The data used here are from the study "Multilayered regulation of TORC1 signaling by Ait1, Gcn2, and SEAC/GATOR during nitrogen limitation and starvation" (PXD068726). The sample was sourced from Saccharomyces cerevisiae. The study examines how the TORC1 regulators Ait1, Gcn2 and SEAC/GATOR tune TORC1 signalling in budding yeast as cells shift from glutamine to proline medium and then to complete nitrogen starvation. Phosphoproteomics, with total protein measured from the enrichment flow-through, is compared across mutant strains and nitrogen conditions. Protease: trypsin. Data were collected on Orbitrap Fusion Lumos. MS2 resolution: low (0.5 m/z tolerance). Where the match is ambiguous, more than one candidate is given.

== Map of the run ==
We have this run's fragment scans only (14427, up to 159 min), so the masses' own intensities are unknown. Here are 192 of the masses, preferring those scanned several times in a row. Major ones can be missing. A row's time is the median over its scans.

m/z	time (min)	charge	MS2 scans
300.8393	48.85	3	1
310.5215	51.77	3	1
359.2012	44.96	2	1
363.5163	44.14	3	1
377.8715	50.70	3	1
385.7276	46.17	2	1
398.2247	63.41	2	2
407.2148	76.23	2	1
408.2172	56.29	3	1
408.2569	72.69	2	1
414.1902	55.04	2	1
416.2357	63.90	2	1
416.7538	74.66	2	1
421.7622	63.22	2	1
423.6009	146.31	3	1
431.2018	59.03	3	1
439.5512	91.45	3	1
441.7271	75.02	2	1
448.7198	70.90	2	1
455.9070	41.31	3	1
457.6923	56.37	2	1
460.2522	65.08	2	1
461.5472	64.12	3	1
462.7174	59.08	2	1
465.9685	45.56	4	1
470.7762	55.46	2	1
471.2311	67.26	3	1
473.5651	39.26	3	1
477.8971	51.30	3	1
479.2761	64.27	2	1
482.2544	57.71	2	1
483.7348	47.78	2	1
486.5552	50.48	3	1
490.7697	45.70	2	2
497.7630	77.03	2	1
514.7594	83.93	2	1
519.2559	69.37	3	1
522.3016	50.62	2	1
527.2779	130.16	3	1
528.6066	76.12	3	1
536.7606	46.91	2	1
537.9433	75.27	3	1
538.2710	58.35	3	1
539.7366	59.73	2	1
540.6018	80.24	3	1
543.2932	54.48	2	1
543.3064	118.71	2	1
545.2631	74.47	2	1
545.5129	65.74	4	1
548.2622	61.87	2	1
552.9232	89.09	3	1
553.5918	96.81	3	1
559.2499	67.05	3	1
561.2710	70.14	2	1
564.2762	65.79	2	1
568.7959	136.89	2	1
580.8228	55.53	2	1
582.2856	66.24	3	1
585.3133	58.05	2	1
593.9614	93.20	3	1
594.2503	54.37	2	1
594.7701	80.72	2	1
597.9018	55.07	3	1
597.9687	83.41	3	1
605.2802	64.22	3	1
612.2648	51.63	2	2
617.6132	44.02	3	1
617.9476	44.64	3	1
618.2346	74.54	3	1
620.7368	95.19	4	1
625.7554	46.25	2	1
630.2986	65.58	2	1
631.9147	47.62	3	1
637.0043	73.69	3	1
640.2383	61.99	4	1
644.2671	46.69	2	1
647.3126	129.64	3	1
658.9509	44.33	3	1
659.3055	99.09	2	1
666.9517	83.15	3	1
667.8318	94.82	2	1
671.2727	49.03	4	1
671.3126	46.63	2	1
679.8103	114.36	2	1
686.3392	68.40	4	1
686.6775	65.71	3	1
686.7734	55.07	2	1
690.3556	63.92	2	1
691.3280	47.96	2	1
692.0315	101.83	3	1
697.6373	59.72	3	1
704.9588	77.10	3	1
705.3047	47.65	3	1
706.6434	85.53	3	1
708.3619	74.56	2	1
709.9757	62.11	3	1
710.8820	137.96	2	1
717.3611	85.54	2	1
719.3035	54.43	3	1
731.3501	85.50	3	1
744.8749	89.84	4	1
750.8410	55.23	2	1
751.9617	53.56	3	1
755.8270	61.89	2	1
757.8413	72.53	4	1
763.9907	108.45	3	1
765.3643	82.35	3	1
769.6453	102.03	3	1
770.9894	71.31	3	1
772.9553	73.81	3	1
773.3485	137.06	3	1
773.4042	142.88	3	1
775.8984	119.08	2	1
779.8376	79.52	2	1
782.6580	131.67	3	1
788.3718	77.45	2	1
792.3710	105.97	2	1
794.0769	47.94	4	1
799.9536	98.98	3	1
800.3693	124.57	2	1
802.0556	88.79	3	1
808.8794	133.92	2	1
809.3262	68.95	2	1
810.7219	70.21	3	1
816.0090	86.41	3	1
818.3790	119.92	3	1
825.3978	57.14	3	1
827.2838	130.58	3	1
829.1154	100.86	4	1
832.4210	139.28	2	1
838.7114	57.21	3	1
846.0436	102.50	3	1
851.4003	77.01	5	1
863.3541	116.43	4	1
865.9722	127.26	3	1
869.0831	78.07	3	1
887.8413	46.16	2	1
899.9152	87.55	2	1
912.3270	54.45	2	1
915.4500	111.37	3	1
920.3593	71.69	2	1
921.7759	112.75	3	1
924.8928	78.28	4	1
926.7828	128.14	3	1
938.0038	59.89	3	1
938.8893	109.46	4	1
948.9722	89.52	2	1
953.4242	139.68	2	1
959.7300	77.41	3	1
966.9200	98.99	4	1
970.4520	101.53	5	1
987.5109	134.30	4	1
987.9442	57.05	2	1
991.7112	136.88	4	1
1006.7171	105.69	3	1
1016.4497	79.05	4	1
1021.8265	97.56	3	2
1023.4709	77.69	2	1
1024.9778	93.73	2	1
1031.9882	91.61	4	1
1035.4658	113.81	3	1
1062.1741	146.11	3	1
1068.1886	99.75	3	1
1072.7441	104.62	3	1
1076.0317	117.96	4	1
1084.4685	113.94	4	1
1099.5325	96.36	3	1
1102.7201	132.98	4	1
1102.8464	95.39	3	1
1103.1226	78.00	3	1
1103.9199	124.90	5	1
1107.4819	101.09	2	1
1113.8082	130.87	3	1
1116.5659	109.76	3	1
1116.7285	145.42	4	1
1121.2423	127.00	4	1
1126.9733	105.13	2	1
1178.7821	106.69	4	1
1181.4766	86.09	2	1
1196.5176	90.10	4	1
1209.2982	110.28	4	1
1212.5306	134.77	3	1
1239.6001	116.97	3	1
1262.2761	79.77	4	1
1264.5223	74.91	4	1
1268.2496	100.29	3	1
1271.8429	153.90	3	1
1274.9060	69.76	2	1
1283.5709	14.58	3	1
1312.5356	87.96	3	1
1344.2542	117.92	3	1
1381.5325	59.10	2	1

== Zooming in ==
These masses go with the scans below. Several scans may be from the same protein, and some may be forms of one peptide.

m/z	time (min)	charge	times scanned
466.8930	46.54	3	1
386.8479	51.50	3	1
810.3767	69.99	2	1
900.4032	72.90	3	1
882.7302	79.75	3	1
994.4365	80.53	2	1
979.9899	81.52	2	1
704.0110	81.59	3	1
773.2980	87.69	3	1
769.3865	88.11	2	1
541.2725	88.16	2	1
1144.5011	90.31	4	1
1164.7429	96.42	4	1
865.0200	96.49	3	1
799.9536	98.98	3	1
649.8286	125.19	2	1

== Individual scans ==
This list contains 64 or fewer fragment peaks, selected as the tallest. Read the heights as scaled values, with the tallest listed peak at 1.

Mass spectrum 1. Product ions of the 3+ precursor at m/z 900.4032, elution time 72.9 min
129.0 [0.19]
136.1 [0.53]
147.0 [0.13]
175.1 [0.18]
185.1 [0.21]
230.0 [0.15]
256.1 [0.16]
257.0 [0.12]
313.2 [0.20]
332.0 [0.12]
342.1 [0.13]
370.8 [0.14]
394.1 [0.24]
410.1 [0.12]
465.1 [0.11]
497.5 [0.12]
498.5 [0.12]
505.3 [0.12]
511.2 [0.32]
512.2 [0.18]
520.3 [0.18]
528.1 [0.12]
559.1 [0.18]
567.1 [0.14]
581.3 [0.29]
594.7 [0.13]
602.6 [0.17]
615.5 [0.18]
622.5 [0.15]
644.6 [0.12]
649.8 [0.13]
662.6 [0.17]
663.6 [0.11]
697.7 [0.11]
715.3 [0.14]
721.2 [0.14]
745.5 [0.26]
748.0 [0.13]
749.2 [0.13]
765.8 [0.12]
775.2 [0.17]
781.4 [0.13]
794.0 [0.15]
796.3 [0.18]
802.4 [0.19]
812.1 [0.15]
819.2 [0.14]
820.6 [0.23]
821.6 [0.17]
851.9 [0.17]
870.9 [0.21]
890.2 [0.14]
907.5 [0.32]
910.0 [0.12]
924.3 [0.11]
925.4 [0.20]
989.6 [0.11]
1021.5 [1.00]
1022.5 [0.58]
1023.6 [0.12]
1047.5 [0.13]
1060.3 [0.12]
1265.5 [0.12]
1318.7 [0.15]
Labelled peaks:
175.1  y1 +R
581.3  y5
924.3  y8 +NND
1021.5  y9 +P
511.2  y9++
1318.7  y12 +PSI
1060.3  b21++
907.5  y8-NH3
925.4  b10-H3PO4
394.1  y3-NH3 or b4-NH3
1022.5  y9 iso1
Candidate: HDASSS[Phospho]PSSSPSSSPSIPNNDAVHVR
Conf.: 0.40
Next best: HDASSSPSSS[Phospho]PSSSPSIPNNDAVHVR [0.15]; HDASSSPSSSPSSS[Phospho]PSIPNNDAVHVR [0.10]; HDASS[Phospho]SPSSSPSSSPSIPNNDAVHVR [0.05]
These differ only in where the modification sits.

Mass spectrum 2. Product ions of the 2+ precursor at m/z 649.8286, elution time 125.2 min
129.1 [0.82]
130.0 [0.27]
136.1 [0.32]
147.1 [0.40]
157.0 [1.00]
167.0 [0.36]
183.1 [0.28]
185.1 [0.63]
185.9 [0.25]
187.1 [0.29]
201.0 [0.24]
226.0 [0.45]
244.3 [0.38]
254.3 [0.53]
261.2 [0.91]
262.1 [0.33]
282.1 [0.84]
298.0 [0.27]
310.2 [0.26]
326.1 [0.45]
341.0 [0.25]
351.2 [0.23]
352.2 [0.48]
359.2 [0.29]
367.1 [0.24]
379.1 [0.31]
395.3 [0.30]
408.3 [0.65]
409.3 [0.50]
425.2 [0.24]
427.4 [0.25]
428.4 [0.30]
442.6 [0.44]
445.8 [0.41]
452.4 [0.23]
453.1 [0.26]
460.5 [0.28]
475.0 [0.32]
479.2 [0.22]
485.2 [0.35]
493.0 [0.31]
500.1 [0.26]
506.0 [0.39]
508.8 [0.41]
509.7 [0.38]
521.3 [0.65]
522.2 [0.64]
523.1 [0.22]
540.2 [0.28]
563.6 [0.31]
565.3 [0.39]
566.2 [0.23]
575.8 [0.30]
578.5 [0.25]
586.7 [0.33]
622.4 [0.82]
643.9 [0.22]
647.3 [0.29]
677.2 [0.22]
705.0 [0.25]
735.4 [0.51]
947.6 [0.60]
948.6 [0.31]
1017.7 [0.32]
Labelled peaks:
147.1  y1 +K
261.2  y2 +N
408.3  y3 +F
521.3  y4 +L
622.4  y5 +T
735.4  y6 +I
947.6  y8 +PD
185.1  b2 +AI
352.2  b3 +S[Phospho]
677.2  b6 +PDI
129.1  y1-H2O
359.2  y6-H2O++
351.2  b4-H3PO4
948.6  y8 iso1
Candidate: AIS[Phospho]PDITLFNK
Conf.: 0.99

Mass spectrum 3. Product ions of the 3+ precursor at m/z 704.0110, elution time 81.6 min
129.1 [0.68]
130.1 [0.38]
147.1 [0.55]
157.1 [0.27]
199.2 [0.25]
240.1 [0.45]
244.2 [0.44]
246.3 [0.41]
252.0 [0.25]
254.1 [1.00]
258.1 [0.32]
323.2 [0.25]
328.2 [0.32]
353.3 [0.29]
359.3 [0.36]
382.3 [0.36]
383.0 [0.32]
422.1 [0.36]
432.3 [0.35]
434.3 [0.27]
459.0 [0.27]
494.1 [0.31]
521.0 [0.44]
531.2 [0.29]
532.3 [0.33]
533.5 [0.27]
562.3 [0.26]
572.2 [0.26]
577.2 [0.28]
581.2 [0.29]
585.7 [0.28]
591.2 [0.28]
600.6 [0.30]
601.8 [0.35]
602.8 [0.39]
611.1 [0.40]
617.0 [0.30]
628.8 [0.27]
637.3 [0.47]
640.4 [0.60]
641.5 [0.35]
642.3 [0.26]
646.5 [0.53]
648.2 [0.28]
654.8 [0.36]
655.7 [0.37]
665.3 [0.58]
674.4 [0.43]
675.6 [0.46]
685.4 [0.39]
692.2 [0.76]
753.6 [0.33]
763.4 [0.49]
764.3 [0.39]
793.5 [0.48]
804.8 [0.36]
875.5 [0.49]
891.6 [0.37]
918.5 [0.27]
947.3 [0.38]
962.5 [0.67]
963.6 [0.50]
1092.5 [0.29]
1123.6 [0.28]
Labelled peaks:
147.1  y1 +K
246.3  y2 +V
359.3  y3 +L
875.5  y8
962.5  y9 +S
254.1  b2 +RP
692.2  b6
763.4  b7 +A
382.3  b7++
323.2  b3-H3PO4
129.1  a1 or y1-H2O
674.4  y12++ or b6-H2O
963.6  y9 iso1
Candidate: RPS[Phospho]VTAAQQESAC[Carbamidomethyl]EGVLVK
Conf.: 0.80
Next best: RPSVT[Phospho]AAQQESAC[Carbamidomethyl]EGVLVK [0.20]
These differ only in where the modification sits.

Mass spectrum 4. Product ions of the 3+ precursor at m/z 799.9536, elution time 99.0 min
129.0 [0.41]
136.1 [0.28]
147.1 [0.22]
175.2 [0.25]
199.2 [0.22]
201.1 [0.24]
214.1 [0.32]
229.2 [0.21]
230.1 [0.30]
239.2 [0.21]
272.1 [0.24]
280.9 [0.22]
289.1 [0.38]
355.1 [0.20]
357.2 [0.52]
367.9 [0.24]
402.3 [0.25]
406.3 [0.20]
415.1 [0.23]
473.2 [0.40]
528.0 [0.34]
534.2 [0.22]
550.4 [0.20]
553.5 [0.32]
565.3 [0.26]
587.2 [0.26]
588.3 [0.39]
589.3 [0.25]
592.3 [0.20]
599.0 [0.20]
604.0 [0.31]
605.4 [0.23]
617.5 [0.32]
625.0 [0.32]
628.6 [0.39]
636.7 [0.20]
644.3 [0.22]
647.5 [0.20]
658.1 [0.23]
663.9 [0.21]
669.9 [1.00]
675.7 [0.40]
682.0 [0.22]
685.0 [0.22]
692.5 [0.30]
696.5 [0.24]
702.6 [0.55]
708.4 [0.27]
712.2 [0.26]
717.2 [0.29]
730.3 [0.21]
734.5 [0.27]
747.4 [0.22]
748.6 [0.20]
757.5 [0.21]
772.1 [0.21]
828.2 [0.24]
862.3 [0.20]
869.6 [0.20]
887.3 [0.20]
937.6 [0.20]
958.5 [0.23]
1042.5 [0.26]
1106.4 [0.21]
Labelled peaks:
175.2  y1 +R
289.1  y2 +N
402.3  y3 +I
473.2  y4 +A
588.3  y5 +D
550.4  y9++
201.1  b2 +LS
357.2  b6++
828.2  b7 +D
272.1  y2-NH3
887.3  y8-H3PO4
730.3  b7-H3PO4
Candidate: LSDDDS[Phospho]DIENDNDS[Phospho]DDAINR
Conf.: 0.90
Next best: LS[Phospho]DDDSDIENDNDS[Phospho]DDAINR [0.10]
These differ only in where the modification sits.

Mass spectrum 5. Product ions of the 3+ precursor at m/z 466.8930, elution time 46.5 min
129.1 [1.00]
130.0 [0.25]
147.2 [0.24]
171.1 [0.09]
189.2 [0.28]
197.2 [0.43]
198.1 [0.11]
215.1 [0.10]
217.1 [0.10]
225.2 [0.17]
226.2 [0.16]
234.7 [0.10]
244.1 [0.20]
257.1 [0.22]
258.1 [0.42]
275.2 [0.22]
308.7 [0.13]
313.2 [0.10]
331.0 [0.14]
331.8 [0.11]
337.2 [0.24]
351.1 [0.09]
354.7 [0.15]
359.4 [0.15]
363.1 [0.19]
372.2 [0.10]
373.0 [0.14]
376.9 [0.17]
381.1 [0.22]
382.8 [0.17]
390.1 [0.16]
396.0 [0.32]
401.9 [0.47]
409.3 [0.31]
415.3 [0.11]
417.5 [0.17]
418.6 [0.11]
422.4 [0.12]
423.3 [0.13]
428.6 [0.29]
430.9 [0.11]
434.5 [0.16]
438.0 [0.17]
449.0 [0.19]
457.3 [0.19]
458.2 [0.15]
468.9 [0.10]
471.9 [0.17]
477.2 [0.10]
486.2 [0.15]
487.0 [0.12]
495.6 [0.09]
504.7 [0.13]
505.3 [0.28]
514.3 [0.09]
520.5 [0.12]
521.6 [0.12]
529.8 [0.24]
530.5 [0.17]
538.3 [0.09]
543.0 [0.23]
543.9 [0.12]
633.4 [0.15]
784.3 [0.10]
Labelled peaks:
147.2  y1 +K
275.2  y2 +Q
390.1  y3 +D
633.4  y5 +KD
438.0  y7++ +IK
495.6  y8++ +D
129.1  y1-H2O
258.1  y2-NH3
225.2  b2-H2O
215.1  a2
505.3  y4 or b8++
434.5  precursor-H3PO4+++
Candidate: EIS[Phospho]DIKKDDQK
Conf.: 0.99

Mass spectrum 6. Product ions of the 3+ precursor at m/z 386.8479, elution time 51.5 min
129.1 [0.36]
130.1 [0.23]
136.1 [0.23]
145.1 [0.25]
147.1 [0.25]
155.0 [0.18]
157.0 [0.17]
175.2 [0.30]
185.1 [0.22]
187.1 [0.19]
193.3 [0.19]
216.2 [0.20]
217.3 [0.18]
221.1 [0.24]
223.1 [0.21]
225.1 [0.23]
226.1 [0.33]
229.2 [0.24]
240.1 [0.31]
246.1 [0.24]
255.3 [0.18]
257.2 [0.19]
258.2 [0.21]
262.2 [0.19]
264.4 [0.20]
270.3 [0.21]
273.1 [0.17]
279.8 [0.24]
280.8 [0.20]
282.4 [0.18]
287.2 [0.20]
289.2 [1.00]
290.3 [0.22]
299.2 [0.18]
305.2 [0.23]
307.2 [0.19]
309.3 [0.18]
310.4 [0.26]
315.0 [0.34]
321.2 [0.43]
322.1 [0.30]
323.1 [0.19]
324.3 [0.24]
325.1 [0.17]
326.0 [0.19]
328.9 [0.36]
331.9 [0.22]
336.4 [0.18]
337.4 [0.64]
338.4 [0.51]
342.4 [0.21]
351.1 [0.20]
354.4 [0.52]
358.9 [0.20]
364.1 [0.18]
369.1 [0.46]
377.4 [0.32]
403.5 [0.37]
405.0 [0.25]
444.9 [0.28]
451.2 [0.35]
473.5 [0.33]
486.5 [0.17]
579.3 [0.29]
Labelled peaks:
175.2  y1 +R
579.3  y4 +KFE
403.5  y6++ +PE
226.1  b4++
287.2  y2-NH3
145.1  a2
451.2  b4 or y3
354.4  precursor-H3PO4+++
Candidate: ATT[Phospho]PEKFER
Conf.: 0.80
Next best: AT[Phospho]TPEKFER [0.20]
These differ only in where the modification sits.

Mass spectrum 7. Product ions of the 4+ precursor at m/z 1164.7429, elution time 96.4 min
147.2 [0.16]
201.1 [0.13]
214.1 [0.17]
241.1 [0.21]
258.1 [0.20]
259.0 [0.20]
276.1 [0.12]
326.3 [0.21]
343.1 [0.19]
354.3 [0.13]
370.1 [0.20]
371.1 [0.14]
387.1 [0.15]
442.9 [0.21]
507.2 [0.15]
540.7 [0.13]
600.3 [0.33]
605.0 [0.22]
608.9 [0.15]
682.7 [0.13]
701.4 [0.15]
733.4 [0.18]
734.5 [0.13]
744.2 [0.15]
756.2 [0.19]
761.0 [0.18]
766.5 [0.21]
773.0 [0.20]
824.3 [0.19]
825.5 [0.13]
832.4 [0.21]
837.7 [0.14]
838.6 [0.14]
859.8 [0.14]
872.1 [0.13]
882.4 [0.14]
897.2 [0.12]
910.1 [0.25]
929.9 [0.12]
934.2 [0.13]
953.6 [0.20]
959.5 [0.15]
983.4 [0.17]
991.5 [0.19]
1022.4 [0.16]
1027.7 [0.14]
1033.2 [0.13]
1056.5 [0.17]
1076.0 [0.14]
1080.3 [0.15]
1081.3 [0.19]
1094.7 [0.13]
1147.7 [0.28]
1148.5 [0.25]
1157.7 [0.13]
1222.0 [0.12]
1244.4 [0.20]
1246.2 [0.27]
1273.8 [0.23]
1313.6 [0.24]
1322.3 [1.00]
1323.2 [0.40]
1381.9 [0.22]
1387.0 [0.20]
Labelled peaks:
147.2  y1 +K
276.1  y2 +E
733.4  y6
832.4  y7 +V
1147.7  y10 +GEE
1273.8  y22++
1322.3  y23++ +P
1387.0  y24++ +E
214.1  b2 +VN
343.1  b3 +E
600.3  b5 +QE
701.4  b6 +T
258.1  y2-H2O
Candidate: VNEQETS[Phospho]AQEQEEETAEPSEENEDRVPEVDGEEVQEEAEK picked at isotope +1
Conf.: 0.40
Next best: VNEQETSAQEQEEET[Phospho]AEPSEENEDRVPEVDGEEVQEEAEK picked at isotope +1 [0.30]; VNEQET[Phospho]SAQEQEEETAEPSEENEDRVPEVDGEEVQEEAEK picked at isotope +1 [0.15]
These differ only in where the modification sits.

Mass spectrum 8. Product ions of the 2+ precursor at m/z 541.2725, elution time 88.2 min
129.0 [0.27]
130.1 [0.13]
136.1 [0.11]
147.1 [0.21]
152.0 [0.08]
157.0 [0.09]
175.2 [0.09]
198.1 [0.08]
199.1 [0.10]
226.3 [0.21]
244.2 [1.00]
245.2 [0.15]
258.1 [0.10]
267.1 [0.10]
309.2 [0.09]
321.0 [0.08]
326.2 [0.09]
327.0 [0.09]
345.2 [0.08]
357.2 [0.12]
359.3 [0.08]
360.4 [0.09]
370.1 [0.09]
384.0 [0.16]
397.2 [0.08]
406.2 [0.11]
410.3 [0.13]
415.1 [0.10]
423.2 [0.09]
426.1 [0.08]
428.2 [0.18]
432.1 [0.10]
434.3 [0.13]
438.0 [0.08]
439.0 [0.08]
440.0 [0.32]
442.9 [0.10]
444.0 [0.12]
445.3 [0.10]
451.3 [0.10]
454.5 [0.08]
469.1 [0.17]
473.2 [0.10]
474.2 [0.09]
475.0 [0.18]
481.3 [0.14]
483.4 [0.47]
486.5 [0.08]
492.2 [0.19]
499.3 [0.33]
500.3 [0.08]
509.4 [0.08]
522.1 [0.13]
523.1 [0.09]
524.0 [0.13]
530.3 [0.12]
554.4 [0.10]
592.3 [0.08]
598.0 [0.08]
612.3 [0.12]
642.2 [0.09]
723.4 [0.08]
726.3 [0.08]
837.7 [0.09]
Labelled peaks:
147.1  y1 +K
244.2  y2 +P
357.2  y3 +L
428.2  y4 +A
499.3  y5 +A
612.3  y6 +L
726.3  y7 +N
454.5  y8++ +T[Phospho]
175.2  b2 +SS
129.0  y1-H2O
410.3  y4-H2O
157.0  b2-H2O
258.1  b3-H3PO4
492.2  precursor-H3PO4++
500.3  y5 iso1
Candidate: SST[Phospho]NLAALPK
Conf.: 0.40
Next best: SS[Phospho]TNLAALPK [0.35]; S[Phospho]STNLAALPK [0.20]
These differ only in where the modification sits.

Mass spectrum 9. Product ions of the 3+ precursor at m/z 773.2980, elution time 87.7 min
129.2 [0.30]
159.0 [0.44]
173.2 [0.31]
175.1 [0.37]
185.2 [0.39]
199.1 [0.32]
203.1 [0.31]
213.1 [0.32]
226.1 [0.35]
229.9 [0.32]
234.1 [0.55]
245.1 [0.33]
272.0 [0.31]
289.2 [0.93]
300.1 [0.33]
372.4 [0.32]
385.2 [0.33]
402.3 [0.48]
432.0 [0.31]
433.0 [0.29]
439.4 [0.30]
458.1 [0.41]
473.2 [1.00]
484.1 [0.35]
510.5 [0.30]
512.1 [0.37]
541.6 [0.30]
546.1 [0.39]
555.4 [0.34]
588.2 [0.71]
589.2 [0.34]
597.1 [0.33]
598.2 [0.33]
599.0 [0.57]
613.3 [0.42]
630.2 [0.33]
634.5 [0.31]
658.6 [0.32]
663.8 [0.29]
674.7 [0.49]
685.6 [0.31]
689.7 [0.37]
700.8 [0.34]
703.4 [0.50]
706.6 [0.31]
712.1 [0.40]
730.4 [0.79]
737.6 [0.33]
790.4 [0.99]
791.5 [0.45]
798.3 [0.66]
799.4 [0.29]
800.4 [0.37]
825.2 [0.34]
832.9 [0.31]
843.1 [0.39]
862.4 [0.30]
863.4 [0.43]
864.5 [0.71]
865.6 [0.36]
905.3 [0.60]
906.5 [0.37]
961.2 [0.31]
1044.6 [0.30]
Relative to scan 4, this peptide measures about 79.97 Da lighter. Shared peaks include scan 4's y1, y2, y3, y4 and y5.
Labelled peaks:
175.1  y1 +R
289.2  y2 +N
402.3  y3 +I
473.2  y4 +A
588.2  y5 +D
703.4  y6 +D
790.4  y7 +S
905.3  y8 +D
689.7  y12++
546.1  b5
173.2  a2
589.2  y5 iso1
791.5  y7 iso1
906.5  y8 iso1
Candidate: LSDDDS[Phospho]DIENDNDSDDAINR
Conf.: 0.60
Next best: LS[Phospho]DDDSDIENDNDSDDAINR [0.35]
These differ only in where the modification sits.

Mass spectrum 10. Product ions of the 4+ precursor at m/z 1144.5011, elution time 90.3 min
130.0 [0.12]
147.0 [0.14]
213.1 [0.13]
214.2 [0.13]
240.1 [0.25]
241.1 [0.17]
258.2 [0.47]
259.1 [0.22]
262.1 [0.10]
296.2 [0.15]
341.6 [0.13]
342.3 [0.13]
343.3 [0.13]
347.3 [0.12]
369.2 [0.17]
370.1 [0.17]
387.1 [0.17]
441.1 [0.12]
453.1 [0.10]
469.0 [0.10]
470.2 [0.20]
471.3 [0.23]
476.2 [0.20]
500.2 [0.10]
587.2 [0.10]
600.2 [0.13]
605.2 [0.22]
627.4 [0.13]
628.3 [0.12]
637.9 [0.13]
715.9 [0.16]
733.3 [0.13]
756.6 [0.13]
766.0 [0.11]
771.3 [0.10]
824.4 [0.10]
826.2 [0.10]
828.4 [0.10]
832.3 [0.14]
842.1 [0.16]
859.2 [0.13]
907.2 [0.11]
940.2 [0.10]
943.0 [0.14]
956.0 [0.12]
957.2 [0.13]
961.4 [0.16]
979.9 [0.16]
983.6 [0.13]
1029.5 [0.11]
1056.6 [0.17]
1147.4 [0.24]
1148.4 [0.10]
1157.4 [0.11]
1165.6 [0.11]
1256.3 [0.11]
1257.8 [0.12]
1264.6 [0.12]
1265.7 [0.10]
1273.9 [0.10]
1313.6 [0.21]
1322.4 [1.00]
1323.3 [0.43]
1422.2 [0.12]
Labelled peaks:
147.0  y1 +K
476.2  y4 +EAE
605.2  y5 +E
733.3  y6 +Q
832.3  y7 +V
961.4  y8 +E
1147.4  y10 +GE
1165.6  y20++
1322.4  y23++ +PSE
1422.2  y25++ +AE
214.2  b2 +VN
471.3  b4 +EQ
600.2  b5 +E
859.2  b8 +TSA
130.0  y1-NH3
258.2  y2-H2O
587.2  y5-H2O
1264.6  y22-H2O++
771.3  b7-NH3
1148.4  y10 iso1
Candidate: VNEQETSAQEQEEETAEPSEENEDRVPEVDGEEVQEEAEK
Conf.: 0.90

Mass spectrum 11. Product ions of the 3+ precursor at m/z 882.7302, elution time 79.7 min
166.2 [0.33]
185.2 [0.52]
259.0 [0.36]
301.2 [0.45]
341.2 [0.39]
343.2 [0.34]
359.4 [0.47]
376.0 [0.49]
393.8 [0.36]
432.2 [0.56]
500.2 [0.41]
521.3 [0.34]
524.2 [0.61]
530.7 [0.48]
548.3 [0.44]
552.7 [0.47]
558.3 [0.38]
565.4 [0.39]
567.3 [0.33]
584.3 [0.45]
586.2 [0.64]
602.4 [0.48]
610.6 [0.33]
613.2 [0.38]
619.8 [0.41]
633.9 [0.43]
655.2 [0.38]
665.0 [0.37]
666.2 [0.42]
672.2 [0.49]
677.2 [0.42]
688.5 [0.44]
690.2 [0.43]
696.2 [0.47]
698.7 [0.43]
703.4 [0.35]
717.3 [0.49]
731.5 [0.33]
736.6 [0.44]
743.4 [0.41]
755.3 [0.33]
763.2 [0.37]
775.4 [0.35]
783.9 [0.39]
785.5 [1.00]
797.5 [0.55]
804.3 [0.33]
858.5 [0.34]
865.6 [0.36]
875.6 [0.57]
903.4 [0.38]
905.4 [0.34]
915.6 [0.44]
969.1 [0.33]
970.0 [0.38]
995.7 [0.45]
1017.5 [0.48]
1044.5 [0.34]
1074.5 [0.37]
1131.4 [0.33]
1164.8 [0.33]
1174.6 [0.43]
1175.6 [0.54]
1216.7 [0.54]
Labelled peaks:
376.0  y3 +QTK
586.2  y5 +PL
1216.7  y10
717.3  b6
359.4  b6++
804.3  b7 +S
903.4  b8 +V
1017.5  b9 +N
1131.4  b10 +N
Candidate: RDTNTESVNNANISC[Carbamidomethyl]DTS[Phospho]PLQTK picked at isotope +1
Conf.: 0.60
Next best: RDTNTESVNNANISC[Carbamidomethyl]DTSPLQT[Phospho]K picked at isotope +1 [0.15]
These differ only in where the modification sits.

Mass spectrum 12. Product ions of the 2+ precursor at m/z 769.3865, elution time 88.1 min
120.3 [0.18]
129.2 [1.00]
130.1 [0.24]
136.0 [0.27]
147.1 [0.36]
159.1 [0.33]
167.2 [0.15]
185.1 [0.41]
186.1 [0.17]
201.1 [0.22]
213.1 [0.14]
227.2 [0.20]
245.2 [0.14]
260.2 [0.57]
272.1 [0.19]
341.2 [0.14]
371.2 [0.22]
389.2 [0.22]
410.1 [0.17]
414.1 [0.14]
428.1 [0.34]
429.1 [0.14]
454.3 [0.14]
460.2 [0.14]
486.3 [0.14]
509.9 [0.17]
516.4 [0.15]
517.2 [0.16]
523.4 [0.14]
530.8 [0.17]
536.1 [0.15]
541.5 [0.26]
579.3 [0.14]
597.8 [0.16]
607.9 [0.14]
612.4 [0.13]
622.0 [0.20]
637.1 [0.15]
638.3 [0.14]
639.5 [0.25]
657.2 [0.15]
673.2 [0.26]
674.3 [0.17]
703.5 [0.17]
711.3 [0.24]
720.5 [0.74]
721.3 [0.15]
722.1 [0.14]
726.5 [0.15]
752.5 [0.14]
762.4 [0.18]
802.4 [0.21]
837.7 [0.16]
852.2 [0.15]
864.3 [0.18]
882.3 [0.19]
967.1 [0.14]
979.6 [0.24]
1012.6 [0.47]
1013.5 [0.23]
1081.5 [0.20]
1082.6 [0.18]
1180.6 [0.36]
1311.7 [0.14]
Labelled peaks:
147.1  y1 +K
260.2  y2 +L
389.2  y3 +E
460.2  y4 +A
802.4  y7 +ENV
1012.6  y9 +PL
129.2  y1-H2O
371.2  y3-H2O
1081.5  y10-H3PO4
1311.7  y12-H3PO4
213.1  b2-NH3
341.2  b3-H2O
428.1  b4-H3PO4
1180.6  b11-H3PO4
720.5  precursor-H3PO4++
1013.5  y9 iso1
Candidate: KTES[Phospho]PLENVAELK
Conf.: 0.90
Next best: KT[Phospho]ESPLENVAELK [0.10]
These differ only in where the modification sits.

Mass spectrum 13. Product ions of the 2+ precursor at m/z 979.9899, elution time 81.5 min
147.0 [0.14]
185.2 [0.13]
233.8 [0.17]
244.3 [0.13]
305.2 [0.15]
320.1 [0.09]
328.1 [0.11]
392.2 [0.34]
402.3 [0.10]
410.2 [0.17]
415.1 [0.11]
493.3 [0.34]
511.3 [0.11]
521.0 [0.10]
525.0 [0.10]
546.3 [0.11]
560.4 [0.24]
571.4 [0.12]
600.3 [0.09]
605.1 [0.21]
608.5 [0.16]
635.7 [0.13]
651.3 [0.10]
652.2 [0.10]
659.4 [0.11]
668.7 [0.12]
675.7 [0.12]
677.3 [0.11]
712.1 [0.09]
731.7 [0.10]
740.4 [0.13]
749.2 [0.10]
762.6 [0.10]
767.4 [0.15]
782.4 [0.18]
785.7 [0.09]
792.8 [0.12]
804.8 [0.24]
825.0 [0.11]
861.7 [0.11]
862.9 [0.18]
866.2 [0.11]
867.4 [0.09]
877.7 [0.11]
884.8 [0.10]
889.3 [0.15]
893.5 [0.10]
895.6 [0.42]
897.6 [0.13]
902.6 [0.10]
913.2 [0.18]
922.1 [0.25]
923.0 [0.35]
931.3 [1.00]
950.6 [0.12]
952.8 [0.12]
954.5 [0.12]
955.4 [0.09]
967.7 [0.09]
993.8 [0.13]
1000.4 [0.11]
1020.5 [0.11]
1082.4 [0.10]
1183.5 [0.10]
Labelled peaks:
147.0  y1 +K
305.2  y3 +AS
392.2  y4 +S
493.3  y5 +T
600.3  b6
767.4  b7 +S[Phospho]
410.2  b4-H2O
511.3  b5-H2O
782.4  b8-H3PO4
895.6  b9-H3PO4
931.3  precursor-H3PO4++
Candidate: RALSTAS[Phospho]LISSNGQTSASK
Conf.: 0.35
Next best: RALS[Phospho]TASLISSNGQTSASK [0.35]; RALST[Phospho]ASLISSNGQTSASK [0.15]; RALSTASLISS[Phospho]NGQTSASK [0.15]
These differ only in where the modification sits.

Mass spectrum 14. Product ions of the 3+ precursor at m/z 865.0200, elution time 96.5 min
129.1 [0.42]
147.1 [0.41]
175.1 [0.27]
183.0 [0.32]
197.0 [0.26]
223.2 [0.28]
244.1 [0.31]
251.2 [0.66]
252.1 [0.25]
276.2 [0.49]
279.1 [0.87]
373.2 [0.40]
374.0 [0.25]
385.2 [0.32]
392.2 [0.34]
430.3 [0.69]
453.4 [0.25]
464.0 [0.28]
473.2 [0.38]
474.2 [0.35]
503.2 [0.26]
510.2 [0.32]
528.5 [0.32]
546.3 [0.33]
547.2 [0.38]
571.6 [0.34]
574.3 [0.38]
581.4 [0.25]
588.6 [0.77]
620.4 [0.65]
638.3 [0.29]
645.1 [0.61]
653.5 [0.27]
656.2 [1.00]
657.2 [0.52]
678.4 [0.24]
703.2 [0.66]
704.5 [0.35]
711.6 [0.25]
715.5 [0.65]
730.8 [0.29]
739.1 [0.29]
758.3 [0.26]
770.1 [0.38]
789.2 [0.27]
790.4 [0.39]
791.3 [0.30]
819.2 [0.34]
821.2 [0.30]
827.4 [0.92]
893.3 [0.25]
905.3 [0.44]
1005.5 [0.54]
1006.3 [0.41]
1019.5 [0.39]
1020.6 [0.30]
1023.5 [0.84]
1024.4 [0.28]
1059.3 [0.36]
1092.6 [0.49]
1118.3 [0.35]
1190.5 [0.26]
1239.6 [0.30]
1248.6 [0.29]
Against scan 4, this peptide measures about 195.20 Da heavier. Recurring here: that scan's y1, y4 and y5.
Labelled peaks:
175.1  y1 +R
473.2  y4 +AIN
588.6  y5 +D
703.2  y6 +D
790.4  y7 +S
905.3  y8 +D
453.4  y8++
1019.5  y9 +N
1248.6  y11 +ND
1059.3  y18++
276.2  b2 +FK
821.2  b7
1005.5  b9-H3PO4
503.2  b9-H3PO4++
739.1  b13-H3PO4++
893.3  b15-H2O++
678.4  a6
1006.3  b9-H3PO4 iso1
1020.6  y9 iso1
Candidate: FKLSDDDS[Phospho]DIENDNDSDDAINR
Conf.: 0.70
Next best: FKLS[Phospho]DDDSDIENDNDSDDAINR [0.30]
These differ only in where the modification sits.

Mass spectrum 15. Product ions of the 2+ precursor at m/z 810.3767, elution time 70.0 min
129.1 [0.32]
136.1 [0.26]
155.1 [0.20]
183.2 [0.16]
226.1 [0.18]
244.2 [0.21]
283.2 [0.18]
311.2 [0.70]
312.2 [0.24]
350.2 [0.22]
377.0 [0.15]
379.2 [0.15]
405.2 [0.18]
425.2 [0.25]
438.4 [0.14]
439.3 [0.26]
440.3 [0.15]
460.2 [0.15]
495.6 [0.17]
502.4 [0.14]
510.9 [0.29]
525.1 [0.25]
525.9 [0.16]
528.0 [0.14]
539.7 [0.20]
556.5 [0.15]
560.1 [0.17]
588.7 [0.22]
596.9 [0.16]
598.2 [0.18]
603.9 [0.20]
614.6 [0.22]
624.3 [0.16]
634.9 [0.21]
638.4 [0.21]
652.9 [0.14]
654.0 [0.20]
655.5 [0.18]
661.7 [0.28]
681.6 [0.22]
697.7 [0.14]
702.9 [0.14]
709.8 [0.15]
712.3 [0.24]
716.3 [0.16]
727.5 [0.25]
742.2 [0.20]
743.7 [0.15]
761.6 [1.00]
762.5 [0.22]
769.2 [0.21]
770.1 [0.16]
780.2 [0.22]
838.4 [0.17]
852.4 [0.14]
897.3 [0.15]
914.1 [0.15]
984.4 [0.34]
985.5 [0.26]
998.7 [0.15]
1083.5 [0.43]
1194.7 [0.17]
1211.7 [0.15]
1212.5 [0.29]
Labelled peaks:
525.1  y5
769.2  y7 +DE
897.3  y8 +K
984.4  y9 +S
1083.5  y10 +V
1211.7  y11 +Q
129.1  y1-H2O
183.2  b2-H3PO4
311.2  b3-H3PO4
439.3  b4-H3PO4
761.6  precursor-H3PO4++
985.5  y9 iso1
Candidate: S[Phospho]LQQVSKDESSGFK
Conf.: 0.99

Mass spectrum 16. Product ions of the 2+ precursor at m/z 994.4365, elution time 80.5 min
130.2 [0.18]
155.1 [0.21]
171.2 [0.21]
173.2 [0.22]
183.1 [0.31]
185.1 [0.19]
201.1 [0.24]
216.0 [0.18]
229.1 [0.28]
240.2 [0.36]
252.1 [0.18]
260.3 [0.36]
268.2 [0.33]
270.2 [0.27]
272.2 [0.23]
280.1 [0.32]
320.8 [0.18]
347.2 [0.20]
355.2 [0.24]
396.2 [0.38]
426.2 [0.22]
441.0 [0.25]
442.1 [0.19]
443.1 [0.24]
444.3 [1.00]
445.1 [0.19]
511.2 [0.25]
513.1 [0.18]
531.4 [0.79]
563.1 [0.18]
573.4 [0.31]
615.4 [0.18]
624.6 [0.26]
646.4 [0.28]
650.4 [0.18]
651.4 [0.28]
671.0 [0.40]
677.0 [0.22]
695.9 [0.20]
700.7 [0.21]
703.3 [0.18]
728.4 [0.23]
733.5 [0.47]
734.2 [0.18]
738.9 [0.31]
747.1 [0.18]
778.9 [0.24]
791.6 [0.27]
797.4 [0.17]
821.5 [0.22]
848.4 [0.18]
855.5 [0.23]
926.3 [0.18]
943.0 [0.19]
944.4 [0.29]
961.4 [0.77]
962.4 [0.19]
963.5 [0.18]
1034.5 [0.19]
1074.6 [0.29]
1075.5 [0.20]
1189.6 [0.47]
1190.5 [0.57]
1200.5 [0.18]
Labelled peaks:
531.4  y5
646.4  y6 +D
733.5  y7 +S
961.4  y9 +NN
1074.6  y10 +L
1189.6  y11 +D
201.1  b2 +LS
130.2  y1-NH3
944.4  y9-NH3
183.1  b2-H2O
270.2  b3-H2O
573.4  b6-H3PO4
173.2  a2
260.3  y2 or a3
347.2  y3 or a4
444.3  b5-H3PO4 or y4
962.4  y9 iso1
1075.5  y10 iso1
Candidate: LSSSS[Phospho]EQDLNNSDSPSIK
Conf.: 0.40
Next best: LSS[Phospho]SSEQDLNNSDSPSIK [0.30]; LSSS[Phospho]SEQDLNNSDSPSIK [0.15]; LS[Phospho]SSSEQDLNNSDSPSIK [0.10]
These differ only in where the modification sits.

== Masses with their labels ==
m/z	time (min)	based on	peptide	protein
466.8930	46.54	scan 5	EIS[Phospho]DIKKDDQK	DEF1
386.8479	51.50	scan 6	ATT[Phospho]PEKFER (site uncertain)	CAF120
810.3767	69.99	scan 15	S[Phospho]LQQVSKDESSGFK	YDR239C
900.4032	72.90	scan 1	HDASSS[Phospho]PSSSPSSSPSIPNNDAVHVR (only a guess)	ZDS1, if the peptide is right
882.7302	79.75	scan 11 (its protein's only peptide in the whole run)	RDTNTESVNNANISC[Carbamidomethyl]DTS[Phospho]PLQTK picked at isotope +1 (uncertain)	TRM3, if the peptide is right (rests on one peptide)
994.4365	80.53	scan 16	LSSSS[Phospho]EQDLNNSDSPSIK (site uncertain)	CAF120
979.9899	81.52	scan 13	RALSTAS[Phospho]LISSNGQTSASK (site uncertain)	ROD1
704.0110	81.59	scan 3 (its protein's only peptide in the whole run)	RPS[Phospho]VTAAQQESAC[Carbamidomethyl]EGVLVK (site uncertain)	ADD37 (rests on one peptide)
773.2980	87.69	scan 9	LSDDDS[Phospho]DIENDNDSDDAINR (site uncertain)	PIG2
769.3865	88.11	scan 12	KTES[Phospho]PLENVAELK (site uncertain)	DEF1
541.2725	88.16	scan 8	SST[Phospho]NLAALPK (site uncertain)	ROD1
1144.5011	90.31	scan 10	VNEQETSAQEQEEETAEPSEENEDRVPEVDGEEVQEEAEK	DEF1
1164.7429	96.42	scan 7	VNEQETS[Phospho]AQEQEEETAEPSEENEDRVPEVDGEEVQEEAEK picked at isotope +1 (site uncertain)	DEF1
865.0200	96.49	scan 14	FKLSDDDS[Phospho]DIENDNDSDDAINR (site uncertain)	PIG2
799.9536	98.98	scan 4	LSDDDS[Phospho]DIENDNDS[Phospho]DDAINR (site uncertain)	PIG2
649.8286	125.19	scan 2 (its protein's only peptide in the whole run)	AIS[Phospho]PDITLFNK	BNA7 (rests on one peptide)

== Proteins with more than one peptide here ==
- Scans 4, 9 and 14: 2 peptides of GSY2-interacting protein PIG2 (PIG2, P40187). These scans cover residues 289-310 of its 538 residues.
- Scans 5, 7, 10 and 12: 3 peptides of RNA polymerase II degradation factor 1 (DEF1, P35732). These scans cover residues 257-269, 271-281 and 289-328 of its 738 residues.
- Scans 6 and 16: 2 peptides of CCR4-NOT transcriptional complex subunit CAF120 (CAF120, P53836). These scans cover residues 490-507 and 575-583 of its 1060 residues.
- Scans 8 and 13: 2 peptides of Protein ROD1 (ROD1, Q02805). These scans cover residues 123-132 and 135-153 of its 837 residues.